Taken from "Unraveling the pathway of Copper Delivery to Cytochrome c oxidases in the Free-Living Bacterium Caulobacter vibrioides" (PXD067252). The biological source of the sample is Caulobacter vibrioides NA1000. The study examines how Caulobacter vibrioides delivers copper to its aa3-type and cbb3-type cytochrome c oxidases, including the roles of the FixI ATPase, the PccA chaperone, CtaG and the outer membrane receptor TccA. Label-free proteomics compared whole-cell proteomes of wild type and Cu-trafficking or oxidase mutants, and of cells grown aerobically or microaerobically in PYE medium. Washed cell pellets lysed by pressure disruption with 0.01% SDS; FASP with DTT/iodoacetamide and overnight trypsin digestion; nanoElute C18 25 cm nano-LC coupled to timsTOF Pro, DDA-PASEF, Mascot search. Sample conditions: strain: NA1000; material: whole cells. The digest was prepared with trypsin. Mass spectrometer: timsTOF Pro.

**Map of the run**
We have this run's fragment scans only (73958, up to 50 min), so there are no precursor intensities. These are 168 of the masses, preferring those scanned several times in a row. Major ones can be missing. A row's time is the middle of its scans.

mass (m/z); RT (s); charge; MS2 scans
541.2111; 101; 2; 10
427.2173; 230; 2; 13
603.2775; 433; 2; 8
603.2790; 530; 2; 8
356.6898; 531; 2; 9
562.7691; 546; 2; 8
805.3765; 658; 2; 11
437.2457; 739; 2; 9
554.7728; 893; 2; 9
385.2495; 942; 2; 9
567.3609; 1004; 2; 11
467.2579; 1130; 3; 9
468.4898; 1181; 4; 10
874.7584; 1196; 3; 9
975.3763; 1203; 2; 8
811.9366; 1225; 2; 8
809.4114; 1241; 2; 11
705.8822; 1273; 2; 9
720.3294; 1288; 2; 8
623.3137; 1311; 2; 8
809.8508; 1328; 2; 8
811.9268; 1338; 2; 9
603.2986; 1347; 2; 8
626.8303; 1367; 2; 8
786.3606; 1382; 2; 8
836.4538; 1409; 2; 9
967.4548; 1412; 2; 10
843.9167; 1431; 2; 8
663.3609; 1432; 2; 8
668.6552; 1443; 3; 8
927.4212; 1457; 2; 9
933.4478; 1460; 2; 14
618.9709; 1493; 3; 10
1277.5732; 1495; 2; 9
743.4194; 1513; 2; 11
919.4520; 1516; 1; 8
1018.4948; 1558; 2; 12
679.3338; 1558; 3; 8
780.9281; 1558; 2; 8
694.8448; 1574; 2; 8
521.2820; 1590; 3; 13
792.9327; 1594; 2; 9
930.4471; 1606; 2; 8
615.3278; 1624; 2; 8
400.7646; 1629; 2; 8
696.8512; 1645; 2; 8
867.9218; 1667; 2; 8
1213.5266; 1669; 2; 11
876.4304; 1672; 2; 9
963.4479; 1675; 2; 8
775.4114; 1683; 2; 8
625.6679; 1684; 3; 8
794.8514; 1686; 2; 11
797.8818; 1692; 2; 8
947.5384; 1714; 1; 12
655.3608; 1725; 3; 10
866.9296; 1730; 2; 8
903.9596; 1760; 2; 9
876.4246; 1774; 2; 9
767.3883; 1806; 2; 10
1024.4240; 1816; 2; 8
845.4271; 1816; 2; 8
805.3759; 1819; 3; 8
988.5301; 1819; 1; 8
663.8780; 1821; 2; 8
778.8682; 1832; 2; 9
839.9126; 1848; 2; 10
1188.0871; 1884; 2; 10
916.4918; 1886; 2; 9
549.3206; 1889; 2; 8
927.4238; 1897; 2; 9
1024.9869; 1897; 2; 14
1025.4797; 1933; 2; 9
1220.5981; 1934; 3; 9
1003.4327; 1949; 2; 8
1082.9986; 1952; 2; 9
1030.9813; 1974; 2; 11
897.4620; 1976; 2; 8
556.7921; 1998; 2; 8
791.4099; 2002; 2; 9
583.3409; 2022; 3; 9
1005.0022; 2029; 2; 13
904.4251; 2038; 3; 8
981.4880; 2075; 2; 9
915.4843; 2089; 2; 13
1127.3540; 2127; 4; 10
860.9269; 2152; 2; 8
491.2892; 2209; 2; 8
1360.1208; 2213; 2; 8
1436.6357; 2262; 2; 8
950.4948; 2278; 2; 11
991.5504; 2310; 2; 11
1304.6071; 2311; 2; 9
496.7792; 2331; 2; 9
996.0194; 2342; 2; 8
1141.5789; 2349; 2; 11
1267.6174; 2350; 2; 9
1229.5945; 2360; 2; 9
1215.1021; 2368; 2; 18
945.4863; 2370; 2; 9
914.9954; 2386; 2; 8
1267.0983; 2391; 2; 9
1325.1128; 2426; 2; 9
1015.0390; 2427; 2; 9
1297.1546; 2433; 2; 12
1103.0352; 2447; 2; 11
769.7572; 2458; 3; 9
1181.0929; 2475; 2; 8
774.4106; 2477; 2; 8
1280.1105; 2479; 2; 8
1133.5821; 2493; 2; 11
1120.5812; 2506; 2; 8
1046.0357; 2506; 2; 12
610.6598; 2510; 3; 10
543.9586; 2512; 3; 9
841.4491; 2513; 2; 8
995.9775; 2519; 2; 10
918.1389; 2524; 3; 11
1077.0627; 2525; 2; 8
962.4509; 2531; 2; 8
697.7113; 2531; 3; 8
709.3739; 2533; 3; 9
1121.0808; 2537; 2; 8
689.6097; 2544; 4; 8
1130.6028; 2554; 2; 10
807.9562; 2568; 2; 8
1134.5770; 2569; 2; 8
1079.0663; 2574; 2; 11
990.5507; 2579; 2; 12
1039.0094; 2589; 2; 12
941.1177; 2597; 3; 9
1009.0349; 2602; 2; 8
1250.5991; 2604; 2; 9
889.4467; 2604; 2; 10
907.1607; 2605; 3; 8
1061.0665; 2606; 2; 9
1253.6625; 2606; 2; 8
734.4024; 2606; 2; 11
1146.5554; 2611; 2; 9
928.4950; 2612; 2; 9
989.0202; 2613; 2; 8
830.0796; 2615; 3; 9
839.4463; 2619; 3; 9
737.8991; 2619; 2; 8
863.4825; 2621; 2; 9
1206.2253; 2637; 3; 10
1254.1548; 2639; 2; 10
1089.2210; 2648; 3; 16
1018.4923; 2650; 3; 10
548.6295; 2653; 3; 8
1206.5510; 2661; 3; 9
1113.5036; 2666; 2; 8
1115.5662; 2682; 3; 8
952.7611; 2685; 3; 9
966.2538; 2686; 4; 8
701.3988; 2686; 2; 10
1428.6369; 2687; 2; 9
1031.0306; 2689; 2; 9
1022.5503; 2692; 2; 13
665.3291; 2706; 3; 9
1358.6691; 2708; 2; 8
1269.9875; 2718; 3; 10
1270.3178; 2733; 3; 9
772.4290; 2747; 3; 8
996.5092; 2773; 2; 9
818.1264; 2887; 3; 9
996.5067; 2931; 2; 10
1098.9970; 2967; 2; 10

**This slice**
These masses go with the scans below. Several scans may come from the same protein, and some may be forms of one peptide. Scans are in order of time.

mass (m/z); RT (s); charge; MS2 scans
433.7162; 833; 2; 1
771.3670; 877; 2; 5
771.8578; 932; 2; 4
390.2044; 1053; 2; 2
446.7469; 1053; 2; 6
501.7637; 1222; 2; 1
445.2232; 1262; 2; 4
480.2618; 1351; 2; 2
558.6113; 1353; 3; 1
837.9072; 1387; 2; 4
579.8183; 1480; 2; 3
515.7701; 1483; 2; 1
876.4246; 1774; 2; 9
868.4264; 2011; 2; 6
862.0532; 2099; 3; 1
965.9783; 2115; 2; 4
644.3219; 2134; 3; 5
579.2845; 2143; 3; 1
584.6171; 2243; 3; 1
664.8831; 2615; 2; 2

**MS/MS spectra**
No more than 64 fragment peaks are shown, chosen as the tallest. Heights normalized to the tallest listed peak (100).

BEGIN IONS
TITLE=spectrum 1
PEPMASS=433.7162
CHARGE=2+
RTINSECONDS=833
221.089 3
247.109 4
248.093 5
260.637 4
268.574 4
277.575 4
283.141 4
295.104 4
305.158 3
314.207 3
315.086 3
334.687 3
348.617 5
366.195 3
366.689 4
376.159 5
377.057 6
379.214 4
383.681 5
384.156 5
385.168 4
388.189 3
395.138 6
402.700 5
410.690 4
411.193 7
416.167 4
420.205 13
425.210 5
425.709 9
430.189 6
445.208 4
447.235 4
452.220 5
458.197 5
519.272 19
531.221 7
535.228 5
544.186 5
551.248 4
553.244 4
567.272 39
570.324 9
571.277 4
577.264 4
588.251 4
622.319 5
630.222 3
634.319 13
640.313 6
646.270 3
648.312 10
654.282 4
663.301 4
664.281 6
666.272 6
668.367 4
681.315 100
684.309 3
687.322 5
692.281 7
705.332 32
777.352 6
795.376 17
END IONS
Labelled peaks: b3-NH3 283.141; NFN internal 376.159; y3 420.205; p-NH3++ 425.210; b4 447.235; y4 567.272; y5-NH3 664.281; y5 681.315
Hits:
1) GKNFNMR | probable
Source protein: Fructose-1,6-bisphosphatase class 1 (fbp, Q9A8G9)

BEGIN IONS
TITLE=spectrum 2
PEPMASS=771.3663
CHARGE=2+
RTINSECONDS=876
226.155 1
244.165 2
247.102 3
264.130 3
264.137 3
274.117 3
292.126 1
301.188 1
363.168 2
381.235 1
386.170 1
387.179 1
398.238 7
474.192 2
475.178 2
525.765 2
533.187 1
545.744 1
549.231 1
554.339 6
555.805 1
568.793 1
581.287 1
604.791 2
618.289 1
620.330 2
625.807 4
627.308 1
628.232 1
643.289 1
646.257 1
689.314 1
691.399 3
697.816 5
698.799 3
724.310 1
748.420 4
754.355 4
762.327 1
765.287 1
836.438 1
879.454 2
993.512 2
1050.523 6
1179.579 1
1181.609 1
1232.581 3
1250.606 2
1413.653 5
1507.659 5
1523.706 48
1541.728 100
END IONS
Labelled peaks: y2-H2O 226.155; y2 244.165; a2 264.137; b2-H2O 274.117; b2 292.126; y3 301.188; b3 363.168; y4 398.238; b4-H2O 474.192; b4-NH3 475.178; y10++ 525.765; b5 549.231; y5 554.339; y11-H2O++ 581.287; y12++ 625.807; b13-H2O++ 689.314; y6 691.399; y7 748.420; y8 879.454; y9 993.512; y10 1050.523; y11 1179.579; y12-H2O 1232.581; y12 1250.606; y13 1413.653; p 1541.728
Hits:
1) QYAEGNMGHRPGPK | secure
Source protein: Glutamine synthetase (glnA, A0A0H3C9D7)

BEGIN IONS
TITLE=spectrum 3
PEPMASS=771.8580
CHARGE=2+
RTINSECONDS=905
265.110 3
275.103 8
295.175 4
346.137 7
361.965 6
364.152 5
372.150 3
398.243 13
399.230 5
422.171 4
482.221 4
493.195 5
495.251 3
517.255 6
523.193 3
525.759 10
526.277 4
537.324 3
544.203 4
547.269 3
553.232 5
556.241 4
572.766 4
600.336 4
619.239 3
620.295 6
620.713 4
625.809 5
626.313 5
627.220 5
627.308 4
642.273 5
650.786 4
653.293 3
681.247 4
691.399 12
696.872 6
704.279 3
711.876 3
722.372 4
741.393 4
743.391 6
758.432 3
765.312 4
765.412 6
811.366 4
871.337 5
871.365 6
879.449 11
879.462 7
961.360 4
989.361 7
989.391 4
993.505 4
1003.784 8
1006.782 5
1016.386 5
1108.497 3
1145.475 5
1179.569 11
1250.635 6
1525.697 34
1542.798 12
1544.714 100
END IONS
Relative to scan 2, the neutral mass is about 0.98 Da heavier. Shared peaks include that scan's y4, y6, y8, y9, y10++, y11 and y12++. Moved by the same mass: that scan's b3 to 364.152.
Labelled peaks: b2-H2O 275.103; b3-H2O 346.137; b3 364.152; AEGN internal 372.150; y4 398.243; b4 493.195; y10-NH3++ 517.255; y10++ 525.759; y5-NH3 537.324; y12++ 625.809; y12++ isotope 626.313; y6 691.399; y8 879.462; b9 989.391; y9 993.505; b10 1145.475; y11 1179.569
Hits:
1) Q[Deamidated]YAEGNMGHRPGPK | secure
Source protein: Glutamine synthetase (glnA, A0A0H3C9D7)

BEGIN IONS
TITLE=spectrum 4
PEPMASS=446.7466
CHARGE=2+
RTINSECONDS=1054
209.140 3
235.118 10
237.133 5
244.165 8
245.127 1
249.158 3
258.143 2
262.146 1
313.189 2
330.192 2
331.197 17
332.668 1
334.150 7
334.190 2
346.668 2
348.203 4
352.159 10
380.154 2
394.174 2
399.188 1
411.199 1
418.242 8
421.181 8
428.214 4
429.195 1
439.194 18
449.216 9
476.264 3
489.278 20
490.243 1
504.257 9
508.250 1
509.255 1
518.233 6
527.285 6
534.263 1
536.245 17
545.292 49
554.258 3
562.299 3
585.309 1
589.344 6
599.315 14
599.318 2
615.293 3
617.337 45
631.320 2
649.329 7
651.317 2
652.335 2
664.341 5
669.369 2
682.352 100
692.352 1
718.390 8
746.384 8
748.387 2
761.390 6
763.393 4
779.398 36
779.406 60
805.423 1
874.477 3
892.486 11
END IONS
Labelled peaks: HV-CO internal 209.140; PH internal 235.118; HV internal 237.133; y2 244.165; y3-H2O 313.189; b3-H2O 330.192; y3 331.197; b3 348.203; HVD internal 352.159; VDSP internal 399.188; y4-H2O 428.214; y4-NH3 429.195; HVDS internal 439.194; PHVD internal 449.216; y5-H2O 527.285; PHVDS internal 536.245; y5 545.292; b5 562.299; b6-H2O 631.320; b6 649.329; y6-H2O 664.341; y6 682.352; a7 718.390; b7 746.384; y7-H2O 761.390; y7 779.406; p 892.486
Hits:
1) IPHVDSPK | secure
Source protein: Glutamine synthetase (glnA, A0A0H3C9D7)

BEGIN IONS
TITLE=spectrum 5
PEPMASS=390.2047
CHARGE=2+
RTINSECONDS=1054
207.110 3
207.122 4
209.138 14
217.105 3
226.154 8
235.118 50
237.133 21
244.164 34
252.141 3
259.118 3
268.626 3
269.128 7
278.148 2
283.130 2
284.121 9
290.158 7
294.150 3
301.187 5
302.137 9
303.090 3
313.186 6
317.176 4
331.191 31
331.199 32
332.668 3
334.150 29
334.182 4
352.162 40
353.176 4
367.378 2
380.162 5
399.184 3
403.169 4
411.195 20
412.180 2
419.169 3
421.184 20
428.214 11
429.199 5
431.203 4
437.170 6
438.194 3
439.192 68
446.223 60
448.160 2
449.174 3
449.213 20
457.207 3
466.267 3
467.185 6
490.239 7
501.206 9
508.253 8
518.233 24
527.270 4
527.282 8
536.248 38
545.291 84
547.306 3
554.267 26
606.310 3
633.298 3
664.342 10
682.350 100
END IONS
Compared with scan 4, the neutral mass is about 113.08 Da lighter. Shared peaks include that scan's y2, y3, y5 and y6. Shifted by that mass: scan 4's b3 to 235.118 (b2 here), b5 to 449.213 (b4 here), b6 to 536.248 (b5 here), b7 to 633.298 (b6 here).
Labelled peaks: a2 207.122; HV-CO internal 209.138; b2-H2O 217.105; y2-H2O 226.154; b2 235.118; HV internal 237.133; y2 244.164; b5++ 268.626; y3-H2O 313.186; y3 331.199; b3 334.182; HVD internal 352.162; VDSP internal 399.184; y4-H2O 428.214; y4-NH3 429.199; b4-H2O 431.203; HVDS internal 439.192; y4 446.223; b4 449.213; a5 508.253; b5-H2O 518.233; y5-H2O 527.282; b5 536.248; y5 545.291; b6 633.298; y6-H2O 664.342; y6 682.350
Hits:
1) PHVDSPK | secure
Source protein: Glutamine synthetase (glnA, A0A0H3C9D7)

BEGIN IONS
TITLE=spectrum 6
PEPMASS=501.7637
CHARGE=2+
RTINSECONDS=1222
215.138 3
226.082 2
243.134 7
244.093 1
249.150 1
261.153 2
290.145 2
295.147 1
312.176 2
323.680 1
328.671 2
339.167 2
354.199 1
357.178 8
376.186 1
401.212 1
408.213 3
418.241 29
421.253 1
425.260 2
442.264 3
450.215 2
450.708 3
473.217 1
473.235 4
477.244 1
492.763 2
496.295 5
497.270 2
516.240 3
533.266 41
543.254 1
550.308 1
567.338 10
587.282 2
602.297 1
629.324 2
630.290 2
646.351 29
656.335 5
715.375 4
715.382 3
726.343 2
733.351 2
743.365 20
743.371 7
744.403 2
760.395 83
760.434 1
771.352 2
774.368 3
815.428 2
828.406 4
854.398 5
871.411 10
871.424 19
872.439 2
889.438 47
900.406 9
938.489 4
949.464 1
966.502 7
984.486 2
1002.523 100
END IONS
Labelled peaks: a2 215.138; EN-H2O internal 226.082; b2 243.134; EN internal 244.093; y2 290.145; y5++ 323.680; b3-H2O 339.167; b3 357.178; y3-NH3 401.212; y3 418.241; p-H2O++ 492.763; y4-NH3 516.240; y4 533.266; y5-NH3 629.324; y5 646.351; y6-NH3 743.365; y6 760.395; b7 828.406; y7-H2O 871.424; y7 889.438; p 1002.523
Hits:
1) LENLDKDR | secure
Source protein: Glutamine synthetase (glnA, A0A0H3C9D7)

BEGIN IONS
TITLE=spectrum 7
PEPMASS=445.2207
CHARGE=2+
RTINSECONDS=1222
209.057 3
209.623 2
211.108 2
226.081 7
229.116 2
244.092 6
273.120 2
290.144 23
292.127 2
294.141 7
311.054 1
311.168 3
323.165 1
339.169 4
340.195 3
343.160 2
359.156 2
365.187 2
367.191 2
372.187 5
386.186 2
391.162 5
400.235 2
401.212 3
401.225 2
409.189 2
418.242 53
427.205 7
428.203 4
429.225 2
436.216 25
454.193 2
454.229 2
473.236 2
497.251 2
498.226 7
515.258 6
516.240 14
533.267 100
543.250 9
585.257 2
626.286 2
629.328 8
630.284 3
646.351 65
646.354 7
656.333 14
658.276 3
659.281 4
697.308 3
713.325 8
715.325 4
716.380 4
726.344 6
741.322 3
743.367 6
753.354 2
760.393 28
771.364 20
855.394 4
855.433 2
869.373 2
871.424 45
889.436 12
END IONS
Relative to scan 6, the neutral mass is about 113.09 Da lighter. Shared peaks include scan 6's y2, y3, y4, y5 and y6. Shifted by that mass: that scan's b3 to 244.092 (b2 here), b7 to 715.325 (b6 here).
Labelled peaks: b2-H2O 226.081; LD internal 229.116; b2 244.092; y2-NH3 273.120; y2 290.144; b3-H2O 339.169; NLD internal 343.160; DKD internal 359.156; y6-NH3++ 372.187; y3-H2O 400.235; y3-NH3 401.212; y3 418.242; p-H2O++ 436.216; b4-H2O 454.193; y4-H2O 515.258; y4-NH3 516.240; y4 533.267; y5-NH3 629.328; y5 646.351; b6-H2O 697.308; b6 715.325; y6-NH3 743.367; y6 760.393; p 889.436
Hits:
1) ENLDKDR | secure
Source protein: Glutamine synthetase (glnA, A0A0H3C9D7)

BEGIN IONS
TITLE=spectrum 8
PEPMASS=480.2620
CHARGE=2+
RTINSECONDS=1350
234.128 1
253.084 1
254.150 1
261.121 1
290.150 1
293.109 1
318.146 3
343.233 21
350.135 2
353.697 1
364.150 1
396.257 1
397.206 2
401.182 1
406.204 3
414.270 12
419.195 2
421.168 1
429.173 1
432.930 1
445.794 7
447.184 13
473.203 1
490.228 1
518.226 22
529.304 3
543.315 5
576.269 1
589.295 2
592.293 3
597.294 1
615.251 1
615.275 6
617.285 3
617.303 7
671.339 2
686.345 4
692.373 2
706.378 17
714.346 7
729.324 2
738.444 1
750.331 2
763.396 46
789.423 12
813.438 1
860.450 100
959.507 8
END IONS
Labelled peaks: b3 254.150; PGY internal 318.146; y3 343.233; GYE internal 350.135; y6++ 353.697; YEA internal 364.150; EAPV internal 397.206; y4 414.270; GYEA internal 421.168; PGYE internal 447.184; PGYEA internal 518.226; y5 543.315; a6 589.295; PGYEAP internal 615.275; b6 617.285; y6 706.378; b7 714.346; y7 763.396; y8 860.450
Hits:
1) VPGYEAPVK | secure
Source protein: Glutamine synthetase (glnA, A0A0H3C9D7)

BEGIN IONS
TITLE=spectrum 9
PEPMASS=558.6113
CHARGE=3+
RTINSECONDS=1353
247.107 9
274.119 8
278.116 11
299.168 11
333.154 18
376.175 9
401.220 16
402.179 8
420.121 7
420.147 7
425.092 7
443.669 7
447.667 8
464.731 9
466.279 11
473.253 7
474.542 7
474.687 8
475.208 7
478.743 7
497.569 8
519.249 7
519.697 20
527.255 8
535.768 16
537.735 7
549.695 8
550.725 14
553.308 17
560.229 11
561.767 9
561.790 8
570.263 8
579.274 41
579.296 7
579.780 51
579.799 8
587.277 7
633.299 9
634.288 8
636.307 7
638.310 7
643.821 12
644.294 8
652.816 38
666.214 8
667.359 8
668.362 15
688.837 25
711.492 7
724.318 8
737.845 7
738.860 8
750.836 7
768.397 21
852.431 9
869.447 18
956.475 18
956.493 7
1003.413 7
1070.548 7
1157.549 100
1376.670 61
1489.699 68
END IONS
Labelled peaks: b3 299.168; NAF internal 333.154; y3 466.279; y8++ 478.743; y9-NH3++ 527.255; y9++ 535.768; y4 553.308; y10++ 579.274; y10++ isotope 579.780; b6-NH3 587.277; y11-H2O++ 643.821; y11-NH3++ 644.294; y11++ 652.816; y5 667.359; y6 768.397; y7-NH3 852.431; y7 869.447; y8 956.475; y10 1157.549; y13 1489.699
Hits:
1) AINAFSNSTTNSYKR | secure
Source protein: Glutamine synthetase (glnA, A0A0H3C9D7)

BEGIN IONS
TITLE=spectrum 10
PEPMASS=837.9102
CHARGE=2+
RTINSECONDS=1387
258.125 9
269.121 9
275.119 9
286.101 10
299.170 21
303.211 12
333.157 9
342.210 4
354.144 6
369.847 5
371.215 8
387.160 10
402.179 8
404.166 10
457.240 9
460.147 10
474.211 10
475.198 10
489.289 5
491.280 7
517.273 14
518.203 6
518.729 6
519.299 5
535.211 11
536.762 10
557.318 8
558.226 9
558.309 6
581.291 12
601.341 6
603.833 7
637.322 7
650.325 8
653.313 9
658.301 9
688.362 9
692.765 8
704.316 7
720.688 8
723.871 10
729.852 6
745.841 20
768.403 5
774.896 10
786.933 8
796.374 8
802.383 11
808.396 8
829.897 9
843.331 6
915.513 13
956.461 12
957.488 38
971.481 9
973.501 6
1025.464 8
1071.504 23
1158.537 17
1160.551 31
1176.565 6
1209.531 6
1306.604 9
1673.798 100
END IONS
Compared with scan 9, the neutral mass is about 0.99 Da heavier. Recurring here: that scan's b3, y6 and y8. Shifted by that mass, divided by the ion's charge: scan 9's y10 to 1158.537, y11++ to 653.313.
Labelled peaks: b3 299.170; y2 303.211; NAF internal 333.157; b5 517.273; y5-NH3 650.325; y11++ 653.313; y13++ 745.841; y6 768.403; y14++ 802.383; y8 956.461; y9 1071.504; y10 1158.537; b12 1209.531
Hits:
1) AINAFSN[Deamidated]STTNSYKR | secure
Source protein: Glutamine synthetase (glnA, A0A0H3C9D7)

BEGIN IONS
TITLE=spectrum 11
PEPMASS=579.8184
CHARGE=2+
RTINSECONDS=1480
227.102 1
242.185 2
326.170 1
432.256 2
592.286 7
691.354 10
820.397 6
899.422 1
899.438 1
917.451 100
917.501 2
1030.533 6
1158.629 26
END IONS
Labelled peaks: PE internal 227.102; b2 242.185; PEV internal 326.170; y4 432.256; y5 592.286; y6 691.354; y7 820.397; y8-H2O 899.438; y8 917.451; y9 1030.533; p 1158.629
Hits:
1) KIPEVC[Carbamidomethyl]GSLR | secure
Source protein: Glutamine synthetase (glnA, A0A0H3C9D7)

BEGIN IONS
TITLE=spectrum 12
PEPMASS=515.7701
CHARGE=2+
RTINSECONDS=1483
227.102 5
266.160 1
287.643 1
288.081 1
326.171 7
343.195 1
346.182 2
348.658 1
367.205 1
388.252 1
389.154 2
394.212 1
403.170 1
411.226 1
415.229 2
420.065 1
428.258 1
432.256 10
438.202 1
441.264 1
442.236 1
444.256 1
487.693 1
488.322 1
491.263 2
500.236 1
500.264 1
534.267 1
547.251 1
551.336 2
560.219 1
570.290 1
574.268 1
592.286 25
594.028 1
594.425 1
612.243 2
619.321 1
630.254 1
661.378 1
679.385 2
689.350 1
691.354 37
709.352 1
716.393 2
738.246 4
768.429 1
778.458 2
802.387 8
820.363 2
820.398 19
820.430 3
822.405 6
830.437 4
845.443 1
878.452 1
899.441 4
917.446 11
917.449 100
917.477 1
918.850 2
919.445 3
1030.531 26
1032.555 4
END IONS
Against scan 11, the neutral mass is about 128.10 Da lighter. Shared peaks include scan 11's y4, y5, y6, y7 and y8.
Labelled peaks: PE internal 227.102; y5-H2O++ 287.643; PEV internal 326.171; y6++ 346.182; y4-NH3 415.229; y4 432.256; y5 592.286; PEVC[Carbamidomethyl]GS internal 630.254; y6 691.354; y7-H2O 802.387; y7 820.398; y8-H2O 899.441; y8 917.449; p 1030.531
Hits:
1) IPEVC[Carbamidomethyl]GSLR | secure
Source protein: Glutamine synthetase (glnA, A0A0H3C9D7)

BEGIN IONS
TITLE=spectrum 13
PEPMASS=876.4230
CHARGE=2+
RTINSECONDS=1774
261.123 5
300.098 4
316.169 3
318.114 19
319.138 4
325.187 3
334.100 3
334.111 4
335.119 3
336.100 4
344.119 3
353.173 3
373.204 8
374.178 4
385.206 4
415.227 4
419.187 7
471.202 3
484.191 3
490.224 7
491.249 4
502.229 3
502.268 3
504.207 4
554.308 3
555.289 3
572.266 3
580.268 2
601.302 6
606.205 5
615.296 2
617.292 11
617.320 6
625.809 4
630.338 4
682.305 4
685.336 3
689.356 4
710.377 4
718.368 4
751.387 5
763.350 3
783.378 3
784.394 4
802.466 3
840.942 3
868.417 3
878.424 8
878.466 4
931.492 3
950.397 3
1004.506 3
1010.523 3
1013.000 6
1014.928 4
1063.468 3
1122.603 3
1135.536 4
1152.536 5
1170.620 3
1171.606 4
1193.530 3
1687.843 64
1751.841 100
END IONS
Labelled peaks: b3 334.111; y3 373.204; b6 617.292; y6 689.356; y14-CH4SO++ 751.387; y14++ 783.378; y8 931.492; b9 950.397; b10 1063.468; y10 1135.536
Hits:
1) GEM[Oxidation]LAVM[Oxidation]GELGMKPEK | probable
Source protein: Glutamine synthetase (glnA, A0A0H3C9D7)

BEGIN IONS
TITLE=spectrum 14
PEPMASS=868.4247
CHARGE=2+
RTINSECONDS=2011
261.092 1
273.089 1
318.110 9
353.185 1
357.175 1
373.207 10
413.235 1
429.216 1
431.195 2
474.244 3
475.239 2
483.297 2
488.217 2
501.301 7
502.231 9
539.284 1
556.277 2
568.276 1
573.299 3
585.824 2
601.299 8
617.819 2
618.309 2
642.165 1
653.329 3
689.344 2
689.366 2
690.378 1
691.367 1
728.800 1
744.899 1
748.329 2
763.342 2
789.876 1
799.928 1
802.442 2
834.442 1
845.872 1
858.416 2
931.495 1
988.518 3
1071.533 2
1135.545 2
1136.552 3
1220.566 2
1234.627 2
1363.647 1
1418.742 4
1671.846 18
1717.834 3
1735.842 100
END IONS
Against scan 13, this peptide measures about 16.00 Da lighter. The peaks in common include scan 13's y3, y6, y8 and y10. Shifted by that mass: scan 13's b3 to 318.110, b6 to 601.299.
Labelled peaks: b3 318.110; GELG internal 357.175; y3 373.207; b4 431.195; y4-H2O 483.297; y4 501.301; b5 502.231; y10++ 568.276; b6 601.299; y11++ 617.819; y12++ 653.329; y6 689.366; b7 748.329; y7 802.442; y8 931.495; y9 988.518; y10 1135.545; y10 isotope 1136.552; y11 1234.627; b13 1363.647; y13 1418.742; p 1735.842
Hits:
1) GEMLAVM[Oxidation]GELGMKPEK | secure
Source protein: Glutamine synthetase (glnA, A0A0H3C9D7)

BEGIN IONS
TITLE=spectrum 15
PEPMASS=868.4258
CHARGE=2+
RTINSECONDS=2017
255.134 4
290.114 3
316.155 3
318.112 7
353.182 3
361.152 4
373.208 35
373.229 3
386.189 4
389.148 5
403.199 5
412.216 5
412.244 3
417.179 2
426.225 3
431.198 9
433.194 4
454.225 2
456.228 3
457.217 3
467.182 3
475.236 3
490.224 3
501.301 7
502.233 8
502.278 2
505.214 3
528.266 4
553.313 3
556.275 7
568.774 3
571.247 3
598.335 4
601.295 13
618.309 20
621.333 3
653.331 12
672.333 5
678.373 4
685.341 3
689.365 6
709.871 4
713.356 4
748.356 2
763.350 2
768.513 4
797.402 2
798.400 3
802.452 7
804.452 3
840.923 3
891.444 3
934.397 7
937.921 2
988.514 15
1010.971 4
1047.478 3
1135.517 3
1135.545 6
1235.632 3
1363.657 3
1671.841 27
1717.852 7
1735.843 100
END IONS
Same precursor as scan 14 and at about the same time. The peaks in common include scan 14's b13, y3, y4, y6, y7, y9, y10 and y12++.
Labelled peaks: a3 290.114; b3 318.112; y3 373.208; a4 403.199; b4 431.198; y4 501.301; b5 502.233; b6 601.295; y12-CH4SO++ 621.333; y12++ 653.331; y6-NH3 672.333; y6 689.365; y13++ 709.871; y7 802.452; b9 934.397; y9 988.514; b10 1047.478; y10 1135.545; b13 1363.657; p 1735.843
Hits:
1) GEMLAVM[Oxidation]GELGMKPEK | secure
Source protein: Glutamine synthetase (glnA, A0A0H3C9D7)

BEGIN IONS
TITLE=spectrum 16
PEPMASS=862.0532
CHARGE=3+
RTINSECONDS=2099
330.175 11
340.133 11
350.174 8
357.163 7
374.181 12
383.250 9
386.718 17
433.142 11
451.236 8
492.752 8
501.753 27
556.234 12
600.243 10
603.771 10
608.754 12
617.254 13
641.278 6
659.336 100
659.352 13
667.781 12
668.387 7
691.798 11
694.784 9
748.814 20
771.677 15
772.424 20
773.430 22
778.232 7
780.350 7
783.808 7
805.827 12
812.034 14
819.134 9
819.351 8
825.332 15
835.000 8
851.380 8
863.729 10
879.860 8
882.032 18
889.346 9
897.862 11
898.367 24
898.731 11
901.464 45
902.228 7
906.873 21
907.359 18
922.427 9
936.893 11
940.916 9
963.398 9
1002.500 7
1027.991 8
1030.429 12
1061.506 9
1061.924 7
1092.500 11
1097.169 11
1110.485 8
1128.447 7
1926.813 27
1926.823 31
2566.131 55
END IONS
Labelled peaks: y6++ 330.175; y7++ 386.718; y8++ 451.236; y9-H2O++ 492.752; y9++ 501.753; b11++ 617.254; y6 659.336; y7 772.424; b16-H2O++ 897.862; y8 901.464; b16++ 906.873; b17++ 963.398; y9 1002.500
Hits:
1) WSTAPHDTSYSFDSTELPVNSN[Deamidated]K | outside chance
2) WSTAPHDTSYSFDSTELPVN[Deamidated]SNK | outside chance
Source protein: Glutamine synthetase (glnA, A0A0H3C9D7), if the peptide is right

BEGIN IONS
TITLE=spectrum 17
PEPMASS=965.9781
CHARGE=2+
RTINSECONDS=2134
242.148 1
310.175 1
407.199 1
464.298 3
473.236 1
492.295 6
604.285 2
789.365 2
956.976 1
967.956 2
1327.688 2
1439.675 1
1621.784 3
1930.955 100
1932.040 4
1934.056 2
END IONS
Labelled peaks: b2 242.148; y2 310.175; a4 464.298; y3 473.236; b4 492.295; y4 604.285; p-H2O++ 956.976; b11 1327.688; y11 1439.675; b13 1621.784; p 1930.955
Hits:
1) LQLHPHPVEFEMYYK | probable
Source protein: Glutamine synthetase (glnA, A0A0H3C9D7)

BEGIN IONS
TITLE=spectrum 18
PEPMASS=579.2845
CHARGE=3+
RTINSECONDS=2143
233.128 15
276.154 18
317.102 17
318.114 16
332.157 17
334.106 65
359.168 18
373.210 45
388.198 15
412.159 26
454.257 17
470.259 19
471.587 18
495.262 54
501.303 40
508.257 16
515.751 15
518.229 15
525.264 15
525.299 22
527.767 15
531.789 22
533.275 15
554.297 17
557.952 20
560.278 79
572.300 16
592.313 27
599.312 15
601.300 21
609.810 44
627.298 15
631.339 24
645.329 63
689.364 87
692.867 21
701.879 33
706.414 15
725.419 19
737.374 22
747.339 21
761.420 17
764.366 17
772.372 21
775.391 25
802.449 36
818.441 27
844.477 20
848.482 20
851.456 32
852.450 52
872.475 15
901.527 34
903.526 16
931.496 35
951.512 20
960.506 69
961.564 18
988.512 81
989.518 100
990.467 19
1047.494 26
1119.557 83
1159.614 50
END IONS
The same neutral mass as scan 14, in a different charge state, but 2 min later. A modification may sit on another residue here, which would move the fragments between the two sites. Shared peaks include that scan's y3, y4, y6, y7, y8 and y9.
Labelled peaks: y2 276.154; MGE internal 318.114; b3 334.106; y3 373.210; y4 501.303; b5 518.229; p-CH4SO+++ 557.952; y10++ 560.278; y11-NH3++ 601.300; y11++ 609.810; y12++ 645.329; y6 689.364; y13-H2O++ 692.867; y13++ 701.879; y14++ 775.391; y7 802.449; y8 931.496; y9 988.512; y9 isotope 989.518; b10 1047.494; y10 1119.557
Hits:
1) GEM[Oxidation]LAVMGELGMKPEK | secure
Source protein: Glutamine synthetase (glnA, A0A0H3C9D7)

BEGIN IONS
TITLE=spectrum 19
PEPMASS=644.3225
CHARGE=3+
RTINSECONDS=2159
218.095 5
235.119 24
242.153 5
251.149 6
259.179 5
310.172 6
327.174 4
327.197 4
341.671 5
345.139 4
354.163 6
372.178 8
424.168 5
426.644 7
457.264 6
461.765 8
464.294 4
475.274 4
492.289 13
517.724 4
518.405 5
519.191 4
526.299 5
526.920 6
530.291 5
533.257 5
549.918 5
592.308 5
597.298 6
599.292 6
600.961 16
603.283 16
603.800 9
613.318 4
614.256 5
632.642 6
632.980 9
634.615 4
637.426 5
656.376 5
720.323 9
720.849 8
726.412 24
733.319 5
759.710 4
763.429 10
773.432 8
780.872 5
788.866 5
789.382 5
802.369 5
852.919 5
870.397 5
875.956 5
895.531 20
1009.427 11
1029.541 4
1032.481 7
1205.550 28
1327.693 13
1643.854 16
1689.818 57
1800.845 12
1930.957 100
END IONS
Same neutral mass as scan 17, in a different charge state and at about the same time. The peaks in common include scan 17's b2, b4, b11 and y2.
Labelled peaks: b2 242.153; y2 310.172; HPH internal 372.178; b8++ 461.765; a4 464.294; b4-NH3 475.274; b4 492.289; y9++ 603.283; y11++ 720.323; b12-H2O++ 720.849; b6 726.412; y5 733.319; y12++ 788.866; y7 1009.427; y9 1205.550; b11 1327.693; y13 1689.818; y14-NH3 1800.845; p 1930.957
Hits:
1) LQLHPHPVEFEMYYK | secure
Source protein: Glutamine synthetase (glnA, A0A0H3C9D7)

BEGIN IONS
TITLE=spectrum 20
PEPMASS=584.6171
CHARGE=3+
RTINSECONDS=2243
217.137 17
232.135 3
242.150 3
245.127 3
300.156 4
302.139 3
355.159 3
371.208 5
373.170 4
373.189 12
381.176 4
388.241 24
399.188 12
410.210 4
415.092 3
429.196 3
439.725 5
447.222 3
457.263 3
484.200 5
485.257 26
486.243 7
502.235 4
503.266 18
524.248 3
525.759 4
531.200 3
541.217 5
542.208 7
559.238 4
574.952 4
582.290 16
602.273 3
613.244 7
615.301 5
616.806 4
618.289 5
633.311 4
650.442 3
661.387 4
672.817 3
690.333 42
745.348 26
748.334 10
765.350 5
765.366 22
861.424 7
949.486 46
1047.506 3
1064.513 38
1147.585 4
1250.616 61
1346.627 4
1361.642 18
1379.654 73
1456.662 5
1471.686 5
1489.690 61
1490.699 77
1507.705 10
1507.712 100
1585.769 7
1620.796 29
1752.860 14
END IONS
Against scan 14, this peptide measures about 15.99 Da heavier. The peaks in common include that scan's b5 and b7. Shifted by that mass: that scan's b13 to 1379.654, y11 to 1250.616.
Labelled peaks: y4-H2O++ 242.150; GEL internal 300.156; M[Oxidation]KP internal 373.189; b5 502.235; y11-H2O++ 616.806; b13++ 690.333; b7 748.334; y11 1250.616; b13-H2O 1361.642; b13 1379.654
Hits:
1) GEMLAVM[Oxidation]GELGM[Oxidation]KPEK | uncertain
Source protein: Glutamine synthetase (glnA, A0A0H3C9D7), if the peptide is right

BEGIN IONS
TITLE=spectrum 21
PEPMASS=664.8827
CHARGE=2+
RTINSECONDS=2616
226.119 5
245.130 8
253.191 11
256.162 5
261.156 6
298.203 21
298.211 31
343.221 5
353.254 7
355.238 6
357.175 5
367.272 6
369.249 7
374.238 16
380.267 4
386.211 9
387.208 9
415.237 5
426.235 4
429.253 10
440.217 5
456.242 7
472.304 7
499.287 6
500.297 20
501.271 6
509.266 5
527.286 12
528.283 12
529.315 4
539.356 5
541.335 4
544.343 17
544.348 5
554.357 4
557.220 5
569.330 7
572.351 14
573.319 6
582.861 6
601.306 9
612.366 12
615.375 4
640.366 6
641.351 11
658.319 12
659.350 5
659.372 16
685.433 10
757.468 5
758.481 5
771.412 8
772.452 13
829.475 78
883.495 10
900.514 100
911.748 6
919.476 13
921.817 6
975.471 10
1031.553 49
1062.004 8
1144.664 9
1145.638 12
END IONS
Labelled peaks: LM internal 245.130; y2 261.156; b3 298.211; AGLD internal 357.175; y3 374.238; y8++ 415.237; b4 429.253; b5 500.297; y5 544.343; y6-H2O 641.351; y6 659.372; y7 772.452; y8 829.475; y9-NH3 883.495; y9 900.514; y10 1031.553
Hits:
1) ALLMAGLDGIINK | secure
Source protein: Glutamine synthetase (glnA, A0A0H3C9D7)

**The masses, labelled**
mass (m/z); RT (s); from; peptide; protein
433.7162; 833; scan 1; GKNFNMR; fbp
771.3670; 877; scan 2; QYAEGNMGHRPGPK; glnA
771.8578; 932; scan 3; Q[Deamidated]YAEGNMGHRPGPK; glnA
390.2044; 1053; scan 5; PHVDSPK; glnA
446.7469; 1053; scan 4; IPHVDSPK; glnA
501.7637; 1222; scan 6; LENLDKDR; glnA
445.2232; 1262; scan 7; ENLDKDR; glnA
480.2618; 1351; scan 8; VPGYEAPVK; glnA
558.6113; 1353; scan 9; AINAFSNSTTNSYKR; glnA
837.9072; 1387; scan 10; AINAFSN[Deamidated]STTNSYKR; glnA
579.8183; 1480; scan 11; KIPEVC[Carbamidomethyl]GSLR; glnA
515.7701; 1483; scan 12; IPEVC[Carbamidomethyl]GSLR; glnA
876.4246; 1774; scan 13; GEM[Oxidation]LAVM[Oxidation]GELGMKPEK; glnA
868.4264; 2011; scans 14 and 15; GEMLAVM[Oxidation]GELGMKPEK; glnA
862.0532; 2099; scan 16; WSTAPHDTSYSFDSTELPVNSN[Deamidated]K (only a guess); glnA, if the peptide is right
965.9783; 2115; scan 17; LQLHPHPVEFEMYYK; glnA
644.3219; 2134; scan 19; LQLHPHPVEFEMYYK; glnA
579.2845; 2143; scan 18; GEM[Oxidation]LAVMGELGMKPEK; glnA
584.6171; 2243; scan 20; GEMLAVM[Oxidation]GELGM[Oxidation]KPEK (uncertain); glnA, if the peptide is right
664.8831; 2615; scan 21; ALLMAGLDGIINK; glnA

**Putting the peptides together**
- Scans 2, 3, 4, 5, 6, 7, 8, 9, 10, 11, 12, 13, 14, 15, 17, 18, 19 and 21: 12 peptides of Glutamine synthetase (glnA, A0A0H3C9D7). These scans cover residues 165-178, 195-210, 308-322, 324-332, 346-353, 374-386, 407-416, 419-426 and 454-468 of its 469 residues. Scans 16 and 20 may belong here too.